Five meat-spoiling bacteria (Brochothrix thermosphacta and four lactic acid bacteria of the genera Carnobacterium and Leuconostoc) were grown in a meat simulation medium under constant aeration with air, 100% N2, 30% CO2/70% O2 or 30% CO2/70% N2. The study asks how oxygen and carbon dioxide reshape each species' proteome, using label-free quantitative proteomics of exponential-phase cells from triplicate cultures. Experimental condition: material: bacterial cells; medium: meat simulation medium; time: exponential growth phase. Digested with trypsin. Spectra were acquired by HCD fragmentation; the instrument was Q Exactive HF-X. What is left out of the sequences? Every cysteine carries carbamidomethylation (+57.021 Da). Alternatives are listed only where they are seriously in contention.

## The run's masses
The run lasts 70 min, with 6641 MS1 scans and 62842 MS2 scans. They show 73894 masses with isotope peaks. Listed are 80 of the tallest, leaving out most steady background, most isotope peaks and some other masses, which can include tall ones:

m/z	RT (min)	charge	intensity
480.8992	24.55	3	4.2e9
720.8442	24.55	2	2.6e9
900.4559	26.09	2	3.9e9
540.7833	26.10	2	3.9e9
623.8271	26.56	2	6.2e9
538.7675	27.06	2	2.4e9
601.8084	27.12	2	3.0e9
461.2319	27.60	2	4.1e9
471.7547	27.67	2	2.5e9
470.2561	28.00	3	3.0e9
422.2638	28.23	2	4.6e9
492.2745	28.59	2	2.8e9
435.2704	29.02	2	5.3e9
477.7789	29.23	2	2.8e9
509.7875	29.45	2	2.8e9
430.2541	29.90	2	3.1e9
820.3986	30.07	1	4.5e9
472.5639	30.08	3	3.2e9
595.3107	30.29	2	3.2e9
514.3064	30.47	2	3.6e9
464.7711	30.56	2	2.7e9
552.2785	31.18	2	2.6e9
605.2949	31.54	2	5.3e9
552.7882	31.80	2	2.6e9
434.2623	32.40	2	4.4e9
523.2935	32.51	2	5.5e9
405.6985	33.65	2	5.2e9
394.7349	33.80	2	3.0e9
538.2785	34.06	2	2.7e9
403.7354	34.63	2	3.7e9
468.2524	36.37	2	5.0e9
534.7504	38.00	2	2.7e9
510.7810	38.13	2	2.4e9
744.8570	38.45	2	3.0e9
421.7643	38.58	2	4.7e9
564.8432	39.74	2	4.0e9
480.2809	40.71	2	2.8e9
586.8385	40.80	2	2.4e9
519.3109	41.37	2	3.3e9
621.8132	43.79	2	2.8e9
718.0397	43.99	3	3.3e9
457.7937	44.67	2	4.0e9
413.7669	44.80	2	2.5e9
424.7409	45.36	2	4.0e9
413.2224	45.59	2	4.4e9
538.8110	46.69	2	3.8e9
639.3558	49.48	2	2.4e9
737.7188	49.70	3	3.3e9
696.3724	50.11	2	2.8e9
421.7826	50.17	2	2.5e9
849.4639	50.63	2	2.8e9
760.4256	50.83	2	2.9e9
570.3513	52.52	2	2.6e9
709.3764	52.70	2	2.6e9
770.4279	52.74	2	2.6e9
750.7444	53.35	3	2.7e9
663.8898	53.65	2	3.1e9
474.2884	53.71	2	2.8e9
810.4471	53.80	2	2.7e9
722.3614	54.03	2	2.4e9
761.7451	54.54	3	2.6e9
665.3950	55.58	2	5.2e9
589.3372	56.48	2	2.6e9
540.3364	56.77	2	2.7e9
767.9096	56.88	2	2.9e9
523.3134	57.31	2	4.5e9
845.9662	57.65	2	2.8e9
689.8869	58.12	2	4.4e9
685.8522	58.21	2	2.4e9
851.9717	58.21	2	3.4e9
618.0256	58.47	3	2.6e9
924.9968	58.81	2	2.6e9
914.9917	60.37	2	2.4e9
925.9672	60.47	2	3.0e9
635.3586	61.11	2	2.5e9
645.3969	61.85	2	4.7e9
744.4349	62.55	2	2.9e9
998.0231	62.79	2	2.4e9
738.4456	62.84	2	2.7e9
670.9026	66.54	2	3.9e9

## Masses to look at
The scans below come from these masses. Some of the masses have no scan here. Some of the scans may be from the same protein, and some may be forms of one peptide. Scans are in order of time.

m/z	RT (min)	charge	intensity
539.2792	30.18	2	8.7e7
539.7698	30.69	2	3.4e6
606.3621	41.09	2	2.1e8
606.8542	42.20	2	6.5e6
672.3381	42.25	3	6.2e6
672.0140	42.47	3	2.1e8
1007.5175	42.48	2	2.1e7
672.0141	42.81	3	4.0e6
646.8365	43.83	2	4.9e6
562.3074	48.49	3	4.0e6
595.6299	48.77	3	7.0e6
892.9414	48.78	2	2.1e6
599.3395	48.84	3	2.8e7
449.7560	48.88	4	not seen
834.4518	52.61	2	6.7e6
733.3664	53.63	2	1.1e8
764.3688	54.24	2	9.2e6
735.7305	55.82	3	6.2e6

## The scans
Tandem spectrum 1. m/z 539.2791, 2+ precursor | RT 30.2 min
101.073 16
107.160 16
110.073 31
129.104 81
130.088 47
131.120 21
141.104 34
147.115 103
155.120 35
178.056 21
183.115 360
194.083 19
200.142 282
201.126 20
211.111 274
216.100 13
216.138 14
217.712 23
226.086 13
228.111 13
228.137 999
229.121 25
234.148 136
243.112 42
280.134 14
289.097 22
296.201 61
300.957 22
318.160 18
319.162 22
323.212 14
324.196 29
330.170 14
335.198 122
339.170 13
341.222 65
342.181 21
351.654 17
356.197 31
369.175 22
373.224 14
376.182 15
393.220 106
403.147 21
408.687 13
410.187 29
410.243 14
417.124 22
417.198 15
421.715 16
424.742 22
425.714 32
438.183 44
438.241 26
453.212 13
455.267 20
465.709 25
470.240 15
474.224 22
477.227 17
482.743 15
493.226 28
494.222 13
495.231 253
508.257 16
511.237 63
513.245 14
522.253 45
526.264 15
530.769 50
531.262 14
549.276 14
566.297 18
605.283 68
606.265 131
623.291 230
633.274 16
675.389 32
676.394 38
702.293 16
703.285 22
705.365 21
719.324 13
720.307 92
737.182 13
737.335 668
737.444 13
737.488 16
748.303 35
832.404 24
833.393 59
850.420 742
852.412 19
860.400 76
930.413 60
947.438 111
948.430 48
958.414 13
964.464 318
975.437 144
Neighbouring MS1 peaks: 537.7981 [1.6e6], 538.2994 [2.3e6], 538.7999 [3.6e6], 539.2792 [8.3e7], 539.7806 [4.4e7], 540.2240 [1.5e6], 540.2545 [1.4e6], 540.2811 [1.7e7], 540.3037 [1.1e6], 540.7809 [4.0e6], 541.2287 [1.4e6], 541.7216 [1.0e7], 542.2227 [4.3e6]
Best match: LNLNQCTSK, firm, 99%
Source protein: Amidohydrolase (RAK27_16275, A0AAW9K6H0)
Marked peaks: imm. Q 101.07 | y1-H2O 129.10 | y1-NH3 130.09 | y1 147.12 | a2 200.14 | b2-NH3 211.11 | y2-H2O 216.14 | b2 228.14 | y2 234.15 | internal-NQ 243.11 | b3-H2O 323.21 | b3-NH3 324.20 | y3 335.20 | b3 341.22 | internal-NLN 342.18 | internal-LNQ 356.20 | y6++ 369.18 | internal-NQC 403.15 | y7-NH3++ 417.20 | y7++ 425.71 | b4-NH3 438.24 | b4 455.27 | internal-NLNQ 470.24 | y8-NH3++ 474.22 | y4 495.23 | parent-NH3++ 530.77 | b5-NH3 566.30 | y5-H2O 605.28 | y5-NH3 606.27 | y5 623.29 | y6-H2O 719.32 | y6-NH3 720.31 | y6 737.34 | y7-H2O 832.40 | y7-NH3 833.39 | y7 850.42 | y8-NH3 947.44 | y8 964.46

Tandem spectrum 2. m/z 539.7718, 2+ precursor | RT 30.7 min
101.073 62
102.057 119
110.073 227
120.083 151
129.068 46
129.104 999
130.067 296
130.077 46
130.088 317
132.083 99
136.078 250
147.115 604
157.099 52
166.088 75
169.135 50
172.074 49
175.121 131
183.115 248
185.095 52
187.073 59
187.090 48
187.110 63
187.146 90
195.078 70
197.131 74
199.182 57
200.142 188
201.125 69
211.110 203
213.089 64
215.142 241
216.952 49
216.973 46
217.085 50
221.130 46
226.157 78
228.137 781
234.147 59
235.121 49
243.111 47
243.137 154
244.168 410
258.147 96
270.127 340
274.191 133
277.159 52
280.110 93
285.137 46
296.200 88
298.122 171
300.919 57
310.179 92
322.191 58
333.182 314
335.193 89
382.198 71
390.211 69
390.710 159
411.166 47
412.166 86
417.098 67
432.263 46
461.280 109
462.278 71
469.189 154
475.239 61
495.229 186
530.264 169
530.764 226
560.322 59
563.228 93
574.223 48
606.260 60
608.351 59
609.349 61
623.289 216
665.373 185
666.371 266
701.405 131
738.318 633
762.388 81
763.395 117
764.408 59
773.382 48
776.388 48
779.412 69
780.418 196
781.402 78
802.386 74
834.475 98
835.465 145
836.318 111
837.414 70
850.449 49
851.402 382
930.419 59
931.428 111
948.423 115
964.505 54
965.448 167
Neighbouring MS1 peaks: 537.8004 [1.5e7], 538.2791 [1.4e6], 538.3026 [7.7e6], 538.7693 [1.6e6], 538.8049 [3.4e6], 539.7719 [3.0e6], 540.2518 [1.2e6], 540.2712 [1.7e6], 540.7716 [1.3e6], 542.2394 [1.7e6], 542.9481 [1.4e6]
Compared with scan 1, the neutral mass is about 0.99 Da heavier. Recurring here: that scan's b2, y1, y2, y3, y4 and y5. Moved by the same mass: that scan's y6 to 738.32, y7 to 851.40, y8 to 965.45.
Best match: LNLN[+0.9840]QCTSK, firm, 99%
Source protein: Amidohydrolase (RAK27_16275, A0AAW9K6H0)
Marked peaks: imm. Q 101.07 | y1-H2O 129.10 | y1-NH3 130.09 | y1 147.12 | a2 200.14 | b2-NH3 211.11 | b2 228.14 | y2 234.15 | y3 335.19 | y4 495.23 | parent-H2O++ 530.76 | y5-NH3 606.26 | y5 623.29 | y6 738.32 | y7 851.40 | y8-NH3 948.42 | y8 965.45

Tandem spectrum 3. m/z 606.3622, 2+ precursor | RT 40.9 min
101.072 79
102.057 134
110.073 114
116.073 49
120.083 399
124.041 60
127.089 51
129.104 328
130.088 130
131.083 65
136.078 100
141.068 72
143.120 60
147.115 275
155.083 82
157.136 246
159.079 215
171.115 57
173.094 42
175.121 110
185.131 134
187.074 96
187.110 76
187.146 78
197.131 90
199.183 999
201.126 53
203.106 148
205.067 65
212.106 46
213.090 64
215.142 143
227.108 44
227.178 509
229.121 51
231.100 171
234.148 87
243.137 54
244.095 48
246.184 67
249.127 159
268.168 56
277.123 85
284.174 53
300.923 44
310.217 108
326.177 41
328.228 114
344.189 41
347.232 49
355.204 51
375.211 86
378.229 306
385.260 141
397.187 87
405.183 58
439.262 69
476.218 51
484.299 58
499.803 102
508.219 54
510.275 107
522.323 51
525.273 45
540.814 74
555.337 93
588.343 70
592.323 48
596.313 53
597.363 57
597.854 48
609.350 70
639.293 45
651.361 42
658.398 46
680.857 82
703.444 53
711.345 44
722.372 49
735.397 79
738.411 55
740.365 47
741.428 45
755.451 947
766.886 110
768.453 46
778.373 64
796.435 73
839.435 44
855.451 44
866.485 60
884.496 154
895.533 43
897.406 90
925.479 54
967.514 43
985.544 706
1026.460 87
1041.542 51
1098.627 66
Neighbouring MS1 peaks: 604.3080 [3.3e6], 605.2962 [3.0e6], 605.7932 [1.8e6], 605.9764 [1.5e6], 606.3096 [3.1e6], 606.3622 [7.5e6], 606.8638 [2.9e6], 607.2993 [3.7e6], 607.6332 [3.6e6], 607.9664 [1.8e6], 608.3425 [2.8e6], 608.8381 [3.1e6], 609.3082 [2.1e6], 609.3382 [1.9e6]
Best match: ILTEPNNALVK, firm, 99%
Source protein: ATP-dependent protease ATPase subunit HslU (hslU, A0AAW9K418)
Marked peaks: imm. E 102.06 | y1-H2O 129.10 | y1-NH3 130.09 | y1 147.12 | internal-AL-CO 157.14 | internal-AL 185.13 | internal-LT-CO 187.15 | internal-LT-H2O 197.13 | a2 199.18 | internal-TE-CO 203.11 | internal-PN 212.11 | internal-TE-H2O 213.09 | internal-LT 215.14 | internal-EP 227.11 | b2 227.18 | internal-TE 231.10 | y2 246.18 | b3-H2O 310.22 | internal-LTE-H2O 326.18 | b3 328.23 | internal-LTE 344.19 | y7++ 378.23 | internal-PNNA 397.19 | b4-H2O 439.26 | internal-PNNAL 510.28 | y10-H2O++ 540.81 | parent-NH3++ 597.85 | y6 658.40 | y7 755.45 | y8-H2O 866.49 | y8 884.50 | y9 985.54 | y10 1098.63

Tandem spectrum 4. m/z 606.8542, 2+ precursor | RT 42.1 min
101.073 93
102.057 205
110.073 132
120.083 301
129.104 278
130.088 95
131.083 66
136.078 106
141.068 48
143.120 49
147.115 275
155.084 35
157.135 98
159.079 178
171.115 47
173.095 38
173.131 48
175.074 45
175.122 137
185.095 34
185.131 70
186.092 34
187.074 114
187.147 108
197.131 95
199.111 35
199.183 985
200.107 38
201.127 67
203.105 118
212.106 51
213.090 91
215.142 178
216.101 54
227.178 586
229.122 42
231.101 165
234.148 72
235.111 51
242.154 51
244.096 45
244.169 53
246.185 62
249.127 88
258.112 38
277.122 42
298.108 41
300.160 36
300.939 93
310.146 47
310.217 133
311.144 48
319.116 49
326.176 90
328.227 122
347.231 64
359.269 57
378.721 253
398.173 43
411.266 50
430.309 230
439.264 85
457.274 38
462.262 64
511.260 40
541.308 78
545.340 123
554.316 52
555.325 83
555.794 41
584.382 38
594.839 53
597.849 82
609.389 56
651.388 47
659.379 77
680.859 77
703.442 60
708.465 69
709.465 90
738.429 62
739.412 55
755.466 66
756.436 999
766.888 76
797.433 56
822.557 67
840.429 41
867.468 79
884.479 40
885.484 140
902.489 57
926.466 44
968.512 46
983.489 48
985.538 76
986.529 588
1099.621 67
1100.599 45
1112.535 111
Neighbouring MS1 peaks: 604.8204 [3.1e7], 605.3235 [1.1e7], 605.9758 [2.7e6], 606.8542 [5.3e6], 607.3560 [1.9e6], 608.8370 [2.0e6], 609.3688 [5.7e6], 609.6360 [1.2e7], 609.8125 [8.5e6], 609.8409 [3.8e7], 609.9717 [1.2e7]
Against scan 3, this peptide measures about 0.98 Da heavier. Shared peaks include scan 3's b2, b3, y1 and y2. Shifted by that mass, divided by the ion's charge: scan 3's y6 to 659.38, y7 to 756.44, y7++ to 378.72, y8 to 885.48, y9 to 986.53.
Best match: ILTEPNN[+0.9840]ALVK, good, 95%
Source protein: ATP-dependent protease ATPase subunit HslU (hslU, A0AAW9K418)
Marked peaks: imm. E 102.06 | y1-H2O 129.10 | y1-NH3 130.09 | y1 147.12 | internal-AL-CO 157.14 | internal-N[+0.9840]A-CO 159.08 | internal-AL 185.13 | internal-N[+0.9840]A 187.07 | internal-LT-CO 187.15 | internal-LT-H2O 197.13 | a2 199.18 | internal-TE-CO 203.11 | internal-PN 212.11 | internal-TE-H2O 213.09 | internal-LT 215.14 | b2 227.18 | internal-TE 231.10 | y2 246.19 | internal-N[+0.9840]AL 300.16 | b3-H2O 310.22 | b3 328.23 | y3 359.27 | y7++ 378.72 | internal-PNN[+0.9840]A 398.17 | y4 430.31 | b4-H2O 439.26 | b4 457.27 | internal-PNN[+0.9840]AL 511.26 | y10-H2O++ 541.31 | y5 545.34 | parent-H2O++ 597.85 | y6 659.38 | y7-NH3 739.41 | y7 756.44 | y8-H2O 867.47 | y8 885.48 | y9-H2O 968.51 | y9 986.53 | y10 1099.62

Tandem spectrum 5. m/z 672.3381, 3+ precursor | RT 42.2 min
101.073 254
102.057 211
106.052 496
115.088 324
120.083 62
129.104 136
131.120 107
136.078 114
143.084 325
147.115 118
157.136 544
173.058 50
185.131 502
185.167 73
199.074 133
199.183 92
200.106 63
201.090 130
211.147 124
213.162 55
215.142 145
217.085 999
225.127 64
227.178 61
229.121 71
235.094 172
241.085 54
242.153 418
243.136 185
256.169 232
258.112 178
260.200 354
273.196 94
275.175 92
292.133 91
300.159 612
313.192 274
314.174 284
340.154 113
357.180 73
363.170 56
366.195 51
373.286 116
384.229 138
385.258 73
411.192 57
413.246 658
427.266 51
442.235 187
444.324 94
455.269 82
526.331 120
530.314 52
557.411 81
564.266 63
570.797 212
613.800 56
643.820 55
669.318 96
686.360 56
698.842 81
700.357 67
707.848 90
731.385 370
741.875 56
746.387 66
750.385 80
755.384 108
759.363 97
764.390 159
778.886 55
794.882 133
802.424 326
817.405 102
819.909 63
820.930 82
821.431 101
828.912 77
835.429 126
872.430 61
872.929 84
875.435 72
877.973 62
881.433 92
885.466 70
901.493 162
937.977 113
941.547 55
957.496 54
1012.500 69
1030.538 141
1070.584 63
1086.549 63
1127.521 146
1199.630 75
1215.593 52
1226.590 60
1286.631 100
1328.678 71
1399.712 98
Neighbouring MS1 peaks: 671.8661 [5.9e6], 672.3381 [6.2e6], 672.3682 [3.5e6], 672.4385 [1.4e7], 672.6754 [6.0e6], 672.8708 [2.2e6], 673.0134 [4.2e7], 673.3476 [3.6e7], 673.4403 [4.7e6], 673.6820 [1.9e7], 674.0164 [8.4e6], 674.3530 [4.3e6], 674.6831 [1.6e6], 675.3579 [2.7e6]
Best match: LAEIAYQVN[+0.9840]HETDNIGAR, firm, 99%
Source protein: ATP-dependent protease ATPase subunit HslU (hslU, A0AAW9K418)
Marked peaks: imm. Q 101.07 | imm. E 102.06 | imm. Y 136.08 | a2 157.14 | b2 185.13 | b3 314.17 | b4 427.27 | y5 530.31 | y10++ 564.27 | b10++ 570.80 | y11++ 613.80 | y12-NH3++ 669.32 | y7 746.39 | y13++ 759.36 | y14++ 794.88 | y8 875.44 | y9 1012.50 | y10 1127.52 | y11 1226.59

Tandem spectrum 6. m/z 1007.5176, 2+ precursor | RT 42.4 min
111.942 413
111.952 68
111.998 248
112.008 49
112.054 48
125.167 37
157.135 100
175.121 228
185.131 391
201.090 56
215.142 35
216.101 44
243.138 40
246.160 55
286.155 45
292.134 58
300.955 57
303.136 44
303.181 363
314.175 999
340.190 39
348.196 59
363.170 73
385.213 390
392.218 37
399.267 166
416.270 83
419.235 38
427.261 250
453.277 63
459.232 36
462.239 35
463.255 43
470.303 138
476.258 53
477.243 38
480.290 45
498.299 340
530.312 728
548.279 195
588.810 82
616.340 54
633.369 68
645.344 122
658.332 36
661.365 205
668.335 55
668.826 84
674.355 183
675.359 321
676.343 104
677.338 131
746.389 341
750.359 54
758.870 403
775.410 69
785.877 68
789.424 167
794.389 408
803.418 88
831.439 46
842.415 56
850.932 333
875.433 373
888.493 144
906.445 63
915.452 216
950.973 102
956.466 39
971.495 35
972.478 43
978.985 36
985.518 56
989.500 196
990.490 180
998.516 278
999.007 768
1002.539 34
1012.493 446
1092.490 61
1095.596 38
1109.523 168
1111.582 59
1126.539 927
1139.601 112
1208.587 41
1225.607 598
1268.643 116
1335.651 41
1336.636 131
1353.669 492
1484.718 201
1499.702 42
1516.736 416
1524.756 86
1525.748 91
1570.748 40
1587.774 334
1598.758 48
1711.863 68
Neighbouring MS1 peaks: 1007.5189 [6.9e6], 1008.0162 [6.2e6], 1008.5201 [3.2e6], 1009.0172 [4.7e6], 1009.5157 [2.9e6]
Compared with scan 5, this peptide measures about 0.97 Da lighter. Recurring here: scan 5's b2, b3, b4, y5, y7, y8 and y9. Shifted by that mass, divided by the ion's charge: scan 5's y10 to 1126.54, y11 to 1225.61, y13++ to 758.87, y14++ to 794.39.
Best match: LAEIAYQVNHETDNIGAR, firm, 99%
Source protein: ATP-dependent protease ATPase subunit HslU (hslU, A0AAW9K418)
Marked peaks: a2 157.14 | y1 175.12 | b2 185.13 | internal-AE 201.09 | internal-EI-CO 215.14 | internal-EI 243.14 | y2 246.16 | y3-NH3 286.16 | internal-YQ 292.13 | y3 303.18 | b3 314.18 | internal-IAY 348.20 | internal-AYQ 363.17 | internal-AEIA 385.21 | a4 399.27 | y4 416.27 | b4 427.26 | internal-AYQV 462.24 | a5 470.30 | internal-IAYQ 476.26 | internal-EIAY 477.24 | b5-H2O 480.29 | b5 498.30 | y5 530.31 | a6 633.37 | y6 645.34 | b6 661.37 | y12-H2O++ 668.34 | y12-NH3++ 668.83 | b12-H2O++ 676.34 | y12++ 677.34 | y7 746.39 | y13-NH3++ 750.36 | y13++ 758.87 | y14-NH3++ 785.88 | b7 789.42 | y14++ 794.39 | y15-NH3++ 842.42 | y15++ 850.93 | y8 875.43 | b8 888.49 | y16-H2O++ 906.45 | y16++ 915.45 | y17++ 950.97 | b9-NH3 985.52 | parent-H2O++ 998.52 | parent-NH3++ 999.01 | b9 1002.54 | y9 1012.49 | y10 1126.54 | b10 1139.60 | y11-NH3 1208.59 | y11 1225.61 | b11 1268.64 | y12-H2O 1335.65 | y12-NH3 1336.64 | y12 1353.67 | b13 1484.72 | y13-NH3 1499.70 | y13 1516.74 | y14-NH3 1570.75 | y14 1587.77 | b14 1598.76 | b15 1711.86

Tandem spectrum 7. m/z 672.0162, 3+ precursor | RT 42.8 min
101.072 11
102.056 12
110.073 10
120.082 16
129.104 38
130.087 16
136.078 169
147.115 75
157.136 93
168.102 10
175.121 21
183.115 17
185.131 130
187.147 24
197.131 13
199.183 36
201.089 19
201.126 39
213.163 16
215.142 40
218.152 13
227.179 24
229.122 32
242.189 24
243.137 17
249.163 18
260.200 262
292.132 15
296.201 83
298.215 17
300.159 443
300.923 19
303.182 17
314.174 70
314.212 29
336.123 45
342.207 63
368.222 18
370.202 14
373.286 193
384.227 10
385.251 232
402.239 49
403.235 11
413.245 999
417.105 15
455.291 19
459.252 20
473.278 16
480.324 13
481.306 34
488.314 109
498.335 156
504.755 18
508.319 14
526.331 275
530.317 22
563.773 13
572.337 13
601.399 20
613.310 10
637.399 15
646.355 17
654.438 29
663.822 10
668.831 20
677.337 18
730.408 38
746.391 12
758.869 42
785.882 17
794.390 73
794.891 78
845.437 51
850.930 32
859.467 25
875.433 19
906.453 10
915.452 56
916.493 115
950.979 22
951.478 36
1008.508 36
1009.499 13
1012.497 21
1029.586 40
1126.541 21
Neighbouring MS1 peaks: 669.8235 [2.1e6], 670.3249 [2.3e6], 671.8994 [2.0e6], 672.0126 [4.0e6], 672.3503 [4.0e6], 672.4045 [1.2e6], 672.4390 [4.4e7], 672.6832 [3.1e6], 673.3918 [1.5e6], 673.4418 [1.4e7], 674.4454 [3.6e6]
Same neutral mass as scan 6, at another charge and at about the same time. Recurring here: scan 6's y9, y10, y12++, y13++, y14++, y15++, y16++ and y17++.
Best match: LAEIAYQVNHETDNIGAR, firm, 99%
Source protein: ATP-dependent protease ATPase subunit HslU (hslU, A0AAW9K418)
Marked peaks: imm. Q 101.07 | imm. E 102.06 | imm. H 110.07 | imm. Y 136.08 | a2 157.14 | y1 175.12 | b2 185.13 | y3 303.18 | b3 314.17 | y5 530.32 | y10++ 563.77 | y11++ 613.31 | y12-NH3++ 668.83 | y12++ 677.34 | y7 746.39 | y13++ 758.87 | y14-NH3++ 785.88 | y14++ 794.39 | y14++ M+1 794.89 | y15++ 850.93 | y8 875.43 | y16-H2O++ 906.45 | y16++ 915.45 | y17++ 950.98 | y17++ M+1 951.48 | y9 1012.50 | y10 1126.54
Looks chimeric with: VTIIGGGVSGVNAAK (2+), giving y1 147.12 | b2 201.13 | y2 218.15 | b3 314.21 | y4 403.24 | y11 916.49 | y12 1029.59

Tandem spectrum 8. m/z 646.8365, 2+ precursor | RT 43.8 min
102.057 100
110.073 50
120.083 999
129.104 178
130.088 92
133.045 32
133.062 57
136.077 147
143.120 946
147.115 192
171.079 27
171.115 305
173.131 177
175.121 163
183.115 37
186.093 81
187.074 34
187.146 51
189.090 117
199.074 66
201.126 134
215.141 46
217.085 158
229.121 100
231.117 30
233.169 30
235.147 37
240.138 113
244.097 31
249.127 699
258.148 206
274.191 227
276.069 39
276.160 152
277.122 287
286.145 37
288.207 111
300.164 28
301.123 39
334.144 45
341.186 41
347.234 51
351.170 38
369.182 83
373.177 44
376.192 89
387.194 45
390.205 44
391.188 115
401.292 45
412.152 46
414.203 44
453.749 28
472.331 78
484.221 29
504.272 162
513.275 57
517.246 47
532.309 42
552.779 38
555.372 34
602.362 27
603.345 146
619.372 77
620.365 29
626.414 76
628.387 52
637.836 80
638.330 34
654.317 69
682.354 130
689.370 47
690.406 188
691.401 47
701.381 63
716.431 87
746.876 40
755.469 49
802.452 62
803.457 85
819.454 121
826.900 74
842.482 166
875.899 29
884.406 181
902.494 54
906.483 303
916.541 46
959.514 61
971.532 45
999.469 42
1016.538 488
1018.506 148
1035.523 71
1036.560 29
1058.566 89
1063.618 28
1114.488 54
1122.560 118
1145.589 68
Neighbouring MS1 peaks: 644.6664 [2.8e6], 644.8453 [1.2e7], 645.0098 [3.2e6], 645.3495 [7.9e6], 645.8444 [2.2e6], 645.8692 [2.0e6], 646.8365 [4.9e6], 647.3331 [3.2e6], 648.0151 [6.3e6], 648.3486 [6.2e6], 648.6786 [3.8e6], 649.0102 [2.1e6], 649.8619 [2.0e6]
Best match: FEGGGEIVLDEK, good, 90%
Source protein: Amidohydrolase (RAK27_16275, A0AAW9K6H0)
Marked peaks: imm. E 102.06 | imm. F 120.08 | y1-H2O 129.10 | y1-NH3 130.09 | y1 147.12 | internal-EGG 244.10 | a2 249.13 | y2-H2O 258.15 | y2 276.16 | b2 277.12 | b3 334.14 | y3-H2O 373.18 | y3 391.19 | y4 504.27 | y5 603.35 | y6 716.43 | y8 902.49 | y9 959.51 | y10 1016.54 | y11 1145.59

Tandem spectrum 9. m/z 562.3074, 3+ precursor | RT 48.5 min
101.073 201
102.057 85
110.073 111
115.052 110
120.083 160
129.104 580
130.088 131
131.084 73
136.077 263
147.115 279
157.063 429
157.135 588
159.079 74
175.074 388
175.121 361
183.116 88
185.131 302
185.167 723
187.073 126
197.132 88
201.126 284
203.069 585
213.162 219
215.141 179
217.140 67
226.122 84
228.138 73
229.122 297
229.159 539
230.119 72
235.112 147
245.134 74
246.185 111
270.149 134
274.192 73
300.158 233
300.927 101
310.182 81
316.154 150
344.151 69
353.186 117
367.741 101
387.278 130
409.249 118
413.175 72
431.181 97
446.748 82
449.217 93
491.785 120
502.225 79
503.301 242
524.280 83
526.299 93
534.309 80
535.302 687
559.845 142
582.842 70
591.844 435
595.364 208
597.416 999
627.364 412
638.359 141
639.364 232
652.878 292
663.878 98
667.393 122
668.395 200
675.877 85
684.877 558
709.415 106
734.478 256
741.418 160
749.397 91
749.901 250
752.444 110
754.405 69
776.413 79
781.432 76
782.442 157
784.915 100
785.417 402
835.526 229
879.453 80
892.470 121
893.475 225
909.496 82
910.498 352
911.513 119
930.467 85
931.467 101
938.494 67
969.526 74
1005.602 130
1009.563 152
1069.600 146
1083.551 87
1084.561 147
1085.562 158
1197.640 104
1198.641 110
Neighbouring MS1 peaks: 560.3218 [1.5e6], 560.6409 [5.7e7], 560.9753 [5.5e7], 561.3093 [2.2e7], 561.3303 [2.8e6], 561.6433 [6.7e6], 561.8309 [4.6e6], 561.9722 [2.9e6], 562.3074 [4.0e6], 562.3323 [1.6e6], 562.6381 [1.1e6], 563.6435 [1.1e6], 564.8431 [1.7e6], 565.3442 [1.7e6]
Best match: SDLDALSM[+15.9949]THPILVR isolated at M+1, firm, 99%
Source protein: Amidohydrolase (RAK27_16275, A0AAW9K6H0)
Marked peaks: imm. H 110.07 | a2 175.07 | y1 175.12 | b2 203.07 | y2 274.19 | internal-LDA 300.16 | b3 316.15 | internal-DLD 344.15 | y6++ 367.74 | y3 387.28 | b4-H2O 413.18 | b4 431.18 | y8++ 491.79 | b5 502.23 | y9-CH4SO++ 503.30 | y9-H2O++ 526.30 | y9++ 535.30 | y10-CH4SO++ 559.85 | y10-H2O++ 582.84 | y10++ 591.84 | y11-CH4SO++ 595.36 | y5 597.42 | y11++ 627.36 | y12-CH4SO++ 652.88 | y12-H2O++ 675.88 | y12++ 684.88 | y6 734.48 | y13++ 741.42 | y7 835.53 | y9-CH4SO 1005.60 | y9 1069.60

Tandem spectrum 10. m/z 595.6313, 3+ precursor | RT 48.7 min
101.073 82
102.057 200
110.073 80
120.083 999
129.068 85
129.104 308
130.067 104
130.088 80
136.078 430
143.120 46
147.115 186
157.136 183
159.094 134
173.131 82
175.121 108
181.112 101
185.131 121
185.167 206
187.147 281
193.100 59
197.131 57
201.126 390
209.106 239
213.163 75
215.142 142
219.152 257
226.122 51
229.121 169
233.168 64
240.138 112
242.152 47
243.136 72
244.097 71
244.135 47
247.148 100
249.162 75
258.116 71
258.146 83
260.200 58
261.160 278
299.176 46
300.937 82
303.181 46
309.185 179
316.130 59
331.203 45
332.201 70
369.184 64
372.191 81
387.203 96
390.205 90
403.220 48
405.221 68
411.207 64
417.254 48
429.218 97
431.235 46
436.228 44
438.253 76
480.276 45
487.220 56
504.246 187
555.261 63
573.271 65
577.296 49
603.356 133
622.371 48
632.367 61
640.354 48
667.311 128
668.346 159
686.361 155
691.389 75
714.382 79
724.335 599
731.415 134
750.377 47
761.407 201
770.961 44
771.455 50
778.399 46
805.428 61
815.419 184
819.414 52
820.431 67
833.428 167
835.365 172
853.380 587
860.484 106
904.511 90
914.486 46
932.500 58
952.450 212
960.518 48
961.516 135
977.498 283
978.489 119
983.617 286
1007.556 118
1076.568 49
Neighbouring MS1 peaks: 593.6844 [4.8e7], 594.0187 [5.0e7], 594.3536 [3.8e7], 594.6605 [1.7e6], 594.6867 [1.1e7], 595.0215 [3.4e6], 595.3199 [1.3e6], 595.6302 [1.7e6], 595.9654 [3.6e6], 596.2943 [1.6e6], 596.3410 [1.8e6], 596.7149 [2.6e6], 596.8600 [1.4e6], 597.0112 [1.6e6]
Best match: EKEWLFVEGYNENK, firm, 99%
Source protein: Amidohydrolase (RAK27_16275, A0AAW9K6H0)
Marked peaks: a1 102.06 | imm. F 120.08 | y1-H2O 129.10 | y1-NH3 130.09 | imm. Y 136.08 | y1 147.12 | imm. W 159.09 | internal-VE-CO 201.13 | internal-FV-CO 219.15 | internal-VE 229.12 | b2-H2O 240.14 | internal-NE 244.10 | y2-NH3 244.14 | internal-FV 247.15 | b2 258.15 | y2 261.16 | b3-H2O 369.18 | y3-H2O 372.19 | y3 390.21 | internal-EWL-H2O 411.21 | internal-EWL 429.22 | y4-NH3 487.22 | y4 504.25 | b4-H2O 555.26 | b4 573.27 | y5 667.31 | b5-H2O 668.35 | b5 686.36 | y6 724.34 | b6-H2O 815.42 | y13-H2O++ 819.41 | b6 833.43 | y7-H2O 835.37 | y7 853.38 | a7 904.51 | b7-H2O 914.49 | b7 932.50 | y8 952.45

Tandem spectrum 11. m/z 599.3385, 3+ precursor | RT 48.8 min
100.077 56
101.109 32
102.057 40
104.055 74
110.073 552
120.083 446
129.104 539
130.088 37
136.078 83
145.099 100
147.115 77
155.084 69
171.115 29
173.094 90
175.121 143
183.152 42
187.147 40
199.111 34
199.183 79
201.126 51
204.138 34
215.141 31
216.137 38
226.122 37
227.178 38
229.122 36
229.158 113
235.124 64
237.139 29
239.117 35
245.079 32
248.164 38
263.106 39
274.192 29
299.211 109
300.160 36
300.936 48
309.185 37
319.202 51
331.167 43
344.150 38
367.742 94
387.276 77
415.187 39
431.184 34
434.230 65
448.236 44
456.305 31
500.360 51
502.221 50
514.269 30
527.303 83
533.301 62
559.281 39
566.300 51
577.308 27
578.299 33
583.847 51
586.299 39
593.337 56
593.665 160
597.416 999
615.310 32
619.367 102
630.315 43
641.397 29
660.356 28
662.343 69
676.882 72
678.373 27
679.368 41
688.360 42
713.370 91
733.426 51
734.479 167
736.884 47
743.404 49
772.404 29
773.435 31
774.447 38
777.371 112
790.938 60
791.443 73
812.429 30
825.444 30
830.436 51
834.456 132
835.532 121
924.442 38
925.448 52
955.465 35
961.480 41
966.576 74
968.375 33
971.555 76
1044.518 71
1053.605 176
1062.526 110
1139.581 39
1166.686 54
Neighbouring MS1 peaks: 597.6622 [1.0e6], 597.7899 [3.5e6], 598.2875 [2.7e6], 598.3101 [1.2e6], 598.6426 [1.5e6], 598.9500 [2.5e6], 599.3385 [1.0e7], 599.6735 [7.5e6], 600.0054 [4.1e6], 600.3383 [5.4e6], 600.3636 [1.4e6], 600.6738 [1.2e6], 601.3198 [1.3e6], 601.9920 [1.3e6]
Best match: KSDLDALSMTHPILVR, firm, 99%
Source protein: Amidohydrolase (RAK27_16275, A0AAW9K6H0)
Marked peaks: a1 101.11 | imm. M 104.06 | imm. H 110.07 | y1 175.12 | b2-NH3 199.11 | internal-IL-CO 199.18 | internal-LS 201.13 | b2 216.14 | internal-IL 227.18 | internal-DL 229.12 | internal-HP 235.12 | internal-TH 239.12 | y2 274.19 | y5++ 299.21 | internal-LDA 300.16 | b3 331.17 | internal-DLD 344.15 | y6++ 367.74 | y3 387.28 | internal-DLDA 415.19 | internal-SDLD 431.18 | y4 500.36 | y9++ 527.30 | b5 559.28 | y10++ 583.85 | parent-H2O+++ 593.34 | parent-NH3+++ 593.67 | y5 597.42 | y11++ 619.37 | b6 630.32 | y12++ 676.88 | y13++ 733.43 | y6 734.48 | b7 743.40 | y14++ 790.94 | y14++ M+1 791.44 | b8-H2O 812.43 | y15-H2O++ 825.44 | b8 830.44 | y15++ 834.46 | y7 835.53 | b9 961.48 | y8 966.58 | b10-H2O 1044.52 | y9 1053.61 | b10 1062.53 | y10 1166.69

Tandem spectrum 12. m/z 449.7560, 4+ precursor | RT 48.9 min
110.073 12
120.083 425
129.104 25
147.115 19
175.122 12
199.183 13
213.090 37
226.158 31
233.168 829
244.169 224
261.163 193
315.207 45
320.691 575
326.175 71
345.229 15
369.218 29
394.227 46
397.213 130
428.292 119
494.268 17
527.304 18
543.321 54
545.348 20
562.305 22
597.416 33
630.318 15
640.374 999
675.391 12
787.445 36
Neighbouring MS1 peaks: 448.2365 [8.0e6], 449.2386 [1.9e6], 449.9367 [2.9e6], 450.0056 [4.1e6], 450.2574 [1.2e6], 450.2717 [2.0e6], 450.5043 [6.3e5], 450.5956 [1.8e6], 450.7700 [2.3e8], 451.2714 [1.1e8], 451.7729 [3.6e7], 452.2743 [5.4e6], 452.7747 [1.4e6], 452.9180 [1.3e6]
The same neutral mass as scan 11, at another charge and at about the same time. Shared peaks include scan 11's b6, y1, y5 and y9++.
Best match: KSDLDALSMTHPILVR, good, 90%
Source protein: Amidohydrolase (RAK27_16275, A0AAW9K6H0)
Marked peaks: imm. H 110.07 | y1 175.12 | y9++ 527.30 | y5 597.42 | b6 630.32

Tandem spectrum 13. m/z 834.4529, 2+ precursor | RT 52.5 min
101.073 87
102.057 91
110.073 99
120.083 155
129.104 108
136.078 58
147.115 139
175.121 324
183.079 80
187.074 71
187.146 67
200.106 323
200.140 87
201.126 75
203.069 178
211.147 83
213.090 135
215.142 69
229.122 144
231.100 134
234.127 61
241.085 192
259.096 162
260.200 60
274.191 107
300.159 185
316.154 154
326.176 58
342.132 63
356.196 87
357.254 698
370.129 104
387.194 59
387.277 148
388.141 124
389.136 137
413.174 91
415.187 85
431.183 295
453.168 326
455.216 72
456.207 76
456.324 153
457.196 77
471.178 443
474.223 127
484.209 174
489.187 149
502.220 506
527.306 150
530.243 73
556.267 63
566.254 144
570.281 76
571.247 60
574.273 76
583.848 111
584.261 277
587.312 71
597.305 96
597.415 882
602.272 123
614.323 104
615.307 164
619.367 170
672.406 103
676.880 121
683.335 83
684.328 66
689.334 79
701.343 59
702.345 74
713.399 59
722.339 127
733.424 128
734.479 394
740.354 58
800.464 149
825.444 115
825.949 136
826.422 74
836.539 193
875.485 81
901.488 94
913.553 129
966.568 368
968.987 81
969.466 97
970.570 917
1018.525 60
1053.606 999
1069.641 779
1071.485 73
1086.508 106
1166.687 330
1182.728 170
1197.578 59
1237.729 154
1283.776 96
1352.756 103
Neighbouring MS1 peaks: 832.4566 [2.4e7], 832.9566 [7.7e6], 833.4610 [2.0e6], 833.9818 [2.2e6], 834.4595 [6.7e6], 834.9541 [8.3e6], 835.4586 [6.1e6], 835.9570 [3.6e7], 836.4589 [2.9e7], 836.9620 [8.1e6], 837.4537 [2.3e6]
Compared with scan 11, the neutral mass is about 128.10 Da lighter. Shared peaks include scan 11's y8, y9, y9++, y10, y10++, y11++, y12++ and y13++. Moved by the same mass: scan 11's b3 to 203.07 (b2 here), b5 to 431.18 (b4 here), b6 to 502.22 (b5 here), b7 to 615.31 (b6 here), b8 to 702.35 (b7 here).
Best match: SDLDALSMTHPILVR, firm, 99%
Source protein: Amidohydrolase (RAK27_16275, A0AAW9K6H0)
Marked peaks: imm. H 110.07 | y1 175.12 | b2 203.07 | y2 274.19 | internal-LDA 300.16 | b3 316.15 | internal-DALS 387.19 | y3 387.28 | b4-H2O 413.17 | internal-DLDA 415.19 | b4 431.18 | internal-SMTH 457.20 | a5 474.22 | b5-H2O 484.21 | b5 502.22 | y9++ 527.31 | y10++ 583.85 | a6 587.31 | y5 597.42 | b6 615.31 | y11++ 619.37 | y12++ 676.88 | b7-H2O 684.33 | b7 702.35 | y13++ 733.42 | y6 734.48 | parent-H2O++ 825.44 | parent-NH3++ 825.95 | y8 966.57 | y9 1053.61 | b10 1071.49 | y10 1166.69 | y11 1237.73 | y12 1352.76

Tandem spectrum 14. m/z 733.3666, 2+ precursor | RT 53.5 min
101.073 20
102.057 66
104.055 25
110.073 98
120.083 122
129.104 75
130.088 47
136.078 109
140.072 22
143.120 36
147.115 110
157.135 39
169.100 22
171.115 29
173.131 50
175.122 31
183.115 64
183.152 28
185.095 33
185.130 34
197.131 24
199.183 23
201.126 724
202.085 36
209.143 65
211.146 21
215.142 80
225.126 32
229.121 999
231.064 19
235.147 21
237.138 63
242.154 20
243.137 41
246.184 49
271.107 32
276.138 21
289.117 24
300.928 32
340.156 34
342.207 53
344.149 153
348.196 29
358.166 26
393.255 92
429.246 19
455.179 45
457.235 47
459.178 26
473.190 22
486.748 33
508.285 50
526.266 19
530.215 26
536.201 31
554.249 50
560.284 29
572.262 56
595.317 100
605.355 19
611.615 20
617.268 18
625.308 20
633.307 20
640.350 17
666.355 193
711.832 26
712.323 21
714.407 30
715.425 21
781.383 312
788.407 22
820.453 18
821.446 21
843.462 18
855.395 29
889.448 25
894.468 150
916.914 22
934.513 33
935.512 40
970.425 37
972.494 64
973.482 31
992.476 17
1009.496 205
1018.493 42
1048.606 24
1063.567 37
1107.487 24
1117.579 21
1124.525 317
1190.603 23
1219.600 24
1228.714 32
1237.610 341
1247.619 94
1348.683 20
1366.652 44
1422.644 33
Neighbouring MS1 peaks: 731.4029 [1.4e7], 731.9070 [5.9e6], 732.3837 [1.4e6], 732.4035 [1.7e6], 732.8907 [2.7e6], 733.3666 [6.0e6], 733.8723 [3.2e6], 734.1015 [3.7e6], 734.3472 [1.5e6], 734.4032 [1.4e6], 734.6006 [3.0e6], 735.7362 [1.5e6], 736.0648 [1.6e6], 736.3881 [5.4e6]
Best match: VELDDLDASDFVK, firm, 99%
Source protein: ATP-dependent protease ATPase subunit HslU (hslU, A0AAW9K418)
Marked peaks: imm. E 102.06 | imm. F 120.08 | y1-H2O 129.10 | y1-NH3 130.09 | y1 147.12 | a2 201.13 | internal-EL-CO 215.14 | internal-EL-H2O 225.13 | b2 229.12 | internal-DD 231.06 | internal-EL 243.14 | y2 246.18 | internal-ELD-H2O 340.16 | b3 342.21 | internal-LDD 344.15 | internal-ELD 358.17 | y3 393.26 | b4 457.24 | internal-DDLD 459.18 | internal-ELDD 473.19 | y4 508.29 | b5-H2O 554.25 | b5 572.26 | y5 595.32 | y6 666.36 | y7 781.38 | y8 894.47 | y9-NH3 992.48 | y9 1009.50 | y10 1124.53 | y11-H2O 1219.60 | y11 1237.61 | y12 1366.65

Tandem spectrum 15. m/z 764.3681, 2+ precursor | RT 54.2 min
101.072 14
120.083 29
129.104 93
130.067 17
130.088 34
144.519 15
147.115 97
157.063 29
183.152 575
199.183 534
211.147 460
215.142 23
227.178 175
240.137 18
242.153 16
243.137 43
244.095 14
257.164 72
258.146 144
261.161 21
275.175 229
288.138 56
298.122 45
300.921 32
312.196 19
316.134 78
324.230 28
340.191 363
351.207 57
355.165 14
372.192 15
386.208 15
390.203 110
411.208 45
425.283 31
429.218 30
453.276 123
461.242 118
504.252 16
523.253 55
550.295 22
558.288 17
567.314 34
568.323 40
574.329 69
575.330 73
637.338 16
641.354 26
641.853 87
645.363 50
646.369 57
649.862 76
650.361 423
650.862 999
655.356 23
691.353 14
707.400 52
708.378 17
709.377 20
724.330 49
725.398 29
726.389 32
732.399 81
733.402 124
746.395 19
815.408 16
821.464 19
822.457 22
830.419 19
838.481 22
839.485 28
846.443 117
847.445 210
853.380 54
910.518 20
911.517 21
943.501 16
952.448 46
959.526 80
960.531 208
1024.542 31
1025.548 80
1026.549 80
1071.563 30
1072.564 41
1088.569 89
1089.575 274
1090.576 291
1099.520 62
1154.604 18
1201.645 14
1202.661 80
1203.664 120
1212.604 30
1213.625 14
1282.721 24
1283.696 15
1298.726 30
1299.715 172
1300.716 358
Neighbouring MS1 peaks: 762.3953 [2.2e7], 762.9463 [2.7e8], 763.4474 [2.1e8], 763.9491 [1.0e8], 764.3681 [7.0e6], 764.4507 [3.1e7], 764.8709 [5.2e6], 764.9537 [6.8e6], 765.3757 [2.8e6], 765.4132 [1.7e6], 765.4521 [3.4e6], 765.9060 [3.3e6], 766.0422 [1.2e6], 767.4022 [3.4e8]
Compared with scan 10, this peptide measures about 257.15 Da lighter. Shared peaks include that scan's y1, y2, y3, y4, y6, y7 and y8. Shifted by that mass: scan 10's b5 to 429.22 (b3 here).
Best match: EWLFVEGYNENK, good, 90%
Source protein: Amidohydrolase (RAK27_16275, A0AAW9K6H0)
Marked peaks: imm. F 120.08 | y1-H2O 129.10 | y1-NH3 130.09 | y1 147.12 | y2 261.16 | a2 288.14 | b2-H2O 298.12 | b2 316.13 | y3-H2O 372.19 | y3 390.20 | b3-H2O 411.21 | b3 429.22 | y4 504.25 | y6 724.33 | y7 853.38 | y8 952.45 | y9 1099.52 | y10 1212.60
Looks chimeric with: IIPLELNSALADQK (2+), giving b2 227.18 | y2 275.18 | b3 324.23 | y4 461.24 | y5 574.33 | y6 645.36 | y7 732.40 | y8 846.44 | y9 959.53 | y10 1088.57

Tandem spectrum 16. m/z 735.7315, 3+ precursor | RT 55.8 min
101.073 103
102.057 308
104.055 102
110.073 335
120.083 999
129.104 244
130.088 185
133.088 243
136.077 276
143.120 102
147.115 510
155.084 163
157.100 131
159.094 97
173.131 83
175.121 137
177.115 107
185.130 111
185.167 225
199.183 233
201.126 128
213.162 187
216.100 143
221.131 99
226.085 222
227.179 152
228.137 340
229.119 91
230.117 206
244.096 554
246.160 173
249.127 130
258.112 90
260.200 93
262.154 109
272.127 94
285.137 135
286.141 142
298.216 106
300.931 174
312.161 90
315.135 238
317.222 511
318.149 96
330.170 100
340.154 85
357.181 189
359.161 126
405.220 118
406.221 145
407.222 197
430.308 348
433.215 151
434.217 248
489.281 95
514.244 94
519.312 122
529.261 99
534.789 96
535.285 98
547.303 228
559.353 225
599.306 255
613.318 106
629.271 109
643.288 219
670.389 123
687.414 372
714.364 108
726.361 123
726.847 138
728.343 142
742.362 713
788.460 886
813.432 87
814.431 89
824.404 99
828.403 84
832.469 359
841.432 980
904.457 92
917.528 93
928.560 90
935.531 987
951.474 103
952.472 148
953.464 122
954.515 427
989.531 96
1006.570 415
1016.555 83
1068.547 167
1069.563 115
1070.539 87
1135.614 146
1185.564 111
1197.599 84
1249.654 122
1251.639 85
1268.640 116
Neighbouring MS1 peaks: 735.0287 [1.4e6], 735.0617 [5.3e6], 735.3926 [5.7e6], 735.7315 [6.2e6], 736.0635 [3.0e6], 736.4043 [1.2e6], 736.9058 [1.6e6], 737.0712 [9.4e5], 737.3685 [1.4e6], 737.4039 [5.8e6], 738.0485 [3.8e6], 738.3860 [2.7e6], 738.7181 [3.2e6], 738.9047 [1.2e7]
Best match: IDYHNVVINEAFTQEIGIK isolated at M+2, firm, 99%
Source protein: Amidohydrolase (RAK27_16275, A0AAW9K6H0)
Marked peaks: imm. Q 101.07 | imm. E 102.06 | imm. H 110.07 | imm. F 120.08 | y1-H2O 129.10 | y1-NH3 130.09 | imm. Y 136.08 | y1 147.12 | internal-VI-CO 185.17 | a2 201.13 | internal-VI 213.16 | internal-NE-CO 216.10 | internal-FT-CO 221.13 | internal-NE-H2O 226.09 | internal-IN 228.14 | b2 229.12 | internal-TQ 230.12 | internal-NE 244.10 | internal-FT 249.13 | internal-QE 258.11 | y2 260.20 | internal-NEA 315.14 | y3 317.22 | internal-INE 357.18 | internal-TQE 359.16 | y4 430.31 | internal-YHNV 514.24 | b9++ 534.79 | y5 559.35 | b10++ 599.31 | b5 643.29 | y6-NH3 670.39 | y6 687.41 | a6 714.36 | b6 742.36 | y7 788.46 | a7 813.43 | a7 M+1 814.43 | b7-NH3 824.40 | b7 841.43 | y8-H2O 917.53 | y8 935.53 | b8 954.52 | y9 1006.57 | y10 1135.61 | b10 1197.60 | y11 1249.65 | b11 1268.64

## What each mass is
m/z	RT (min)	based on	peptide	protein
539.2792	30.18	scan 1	LNLNQCTSK	Amidohydrolase (A0AAW9K6H0)
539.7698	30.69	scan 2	LNLN[+0.9840]QCTSK	Amidohydrolase (A0AAW9K6H0)
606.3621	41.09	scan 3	ILTEPNNALVK	hslU
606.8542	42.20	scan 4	ILTEPNN[+0.9840]ALVK	hslU
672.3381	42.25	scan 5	LAEIAYQVN[+0.9840]HETDNIGAR	hslU
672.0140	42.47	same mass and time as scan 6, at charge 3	LAEIAYQVNHETDNIGAR	hslU
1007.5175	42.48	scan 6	LAEIAYQVNHETDNIGAR	hslU
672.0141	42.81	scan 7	LAEIAYQVNHETDNIGAR	hslU
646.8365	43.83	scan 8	FEGGGEIVLDEK	Amidohydrolase (A0AAW9K6H0)
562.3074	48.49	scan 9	SDLDALSM[+15.9949]THPILVR isolated at M+1	Amidohydrolase (A0AAW9K6H0)
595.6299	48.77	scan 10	EKEWLFVEGYNENK	Amidohydrolase (A0AAW9K6H0)
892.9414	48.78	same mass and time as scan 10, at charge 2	EKEWLFVEGYNENK	Amidohydrolase (A0AAW9K6H0)
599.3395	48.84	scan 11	KSDLDALSMTHPILVR	Amidohydrolase (A0AAW9K6H0)
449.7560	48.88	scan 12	KSDLDALSMTHPILVR	Amidohydrolase (A0AAW9K6H0)
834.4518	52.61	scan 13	SDLDALSMTHPILVR	Amidohydrolase (A0AAW9K6H0)
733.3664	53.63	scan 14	VELDDLDASDFVK	hslU
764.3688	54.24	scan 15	EWLFVEGYNENK	Amidohydrolase (A0AAW9K6H0)
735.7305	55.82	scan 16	IDYHNVVINEAFTQEIGIK isolated at M+2	Amidohydrolase (A0AAW9K6H0)

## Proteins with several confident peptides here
- Scans 1, 2, 8, 9, 10, 11, 12, 13, 15 and 16: 7 peptides of Amidohydrolase (RAK27_16275, A0AAW9K6H0). These scans cover residues 77-85, 101-114, 124-139, 141-159 and 164-175 of its 529 residues.
- Scans 3, 4, 5, 6, 7 and 14: 3 peptides of ATP-dependent protease ATPase subunit HslU (hslU, A0AAW9K418). These scans cover residues 358-381 and 404-421 of its 471 residues.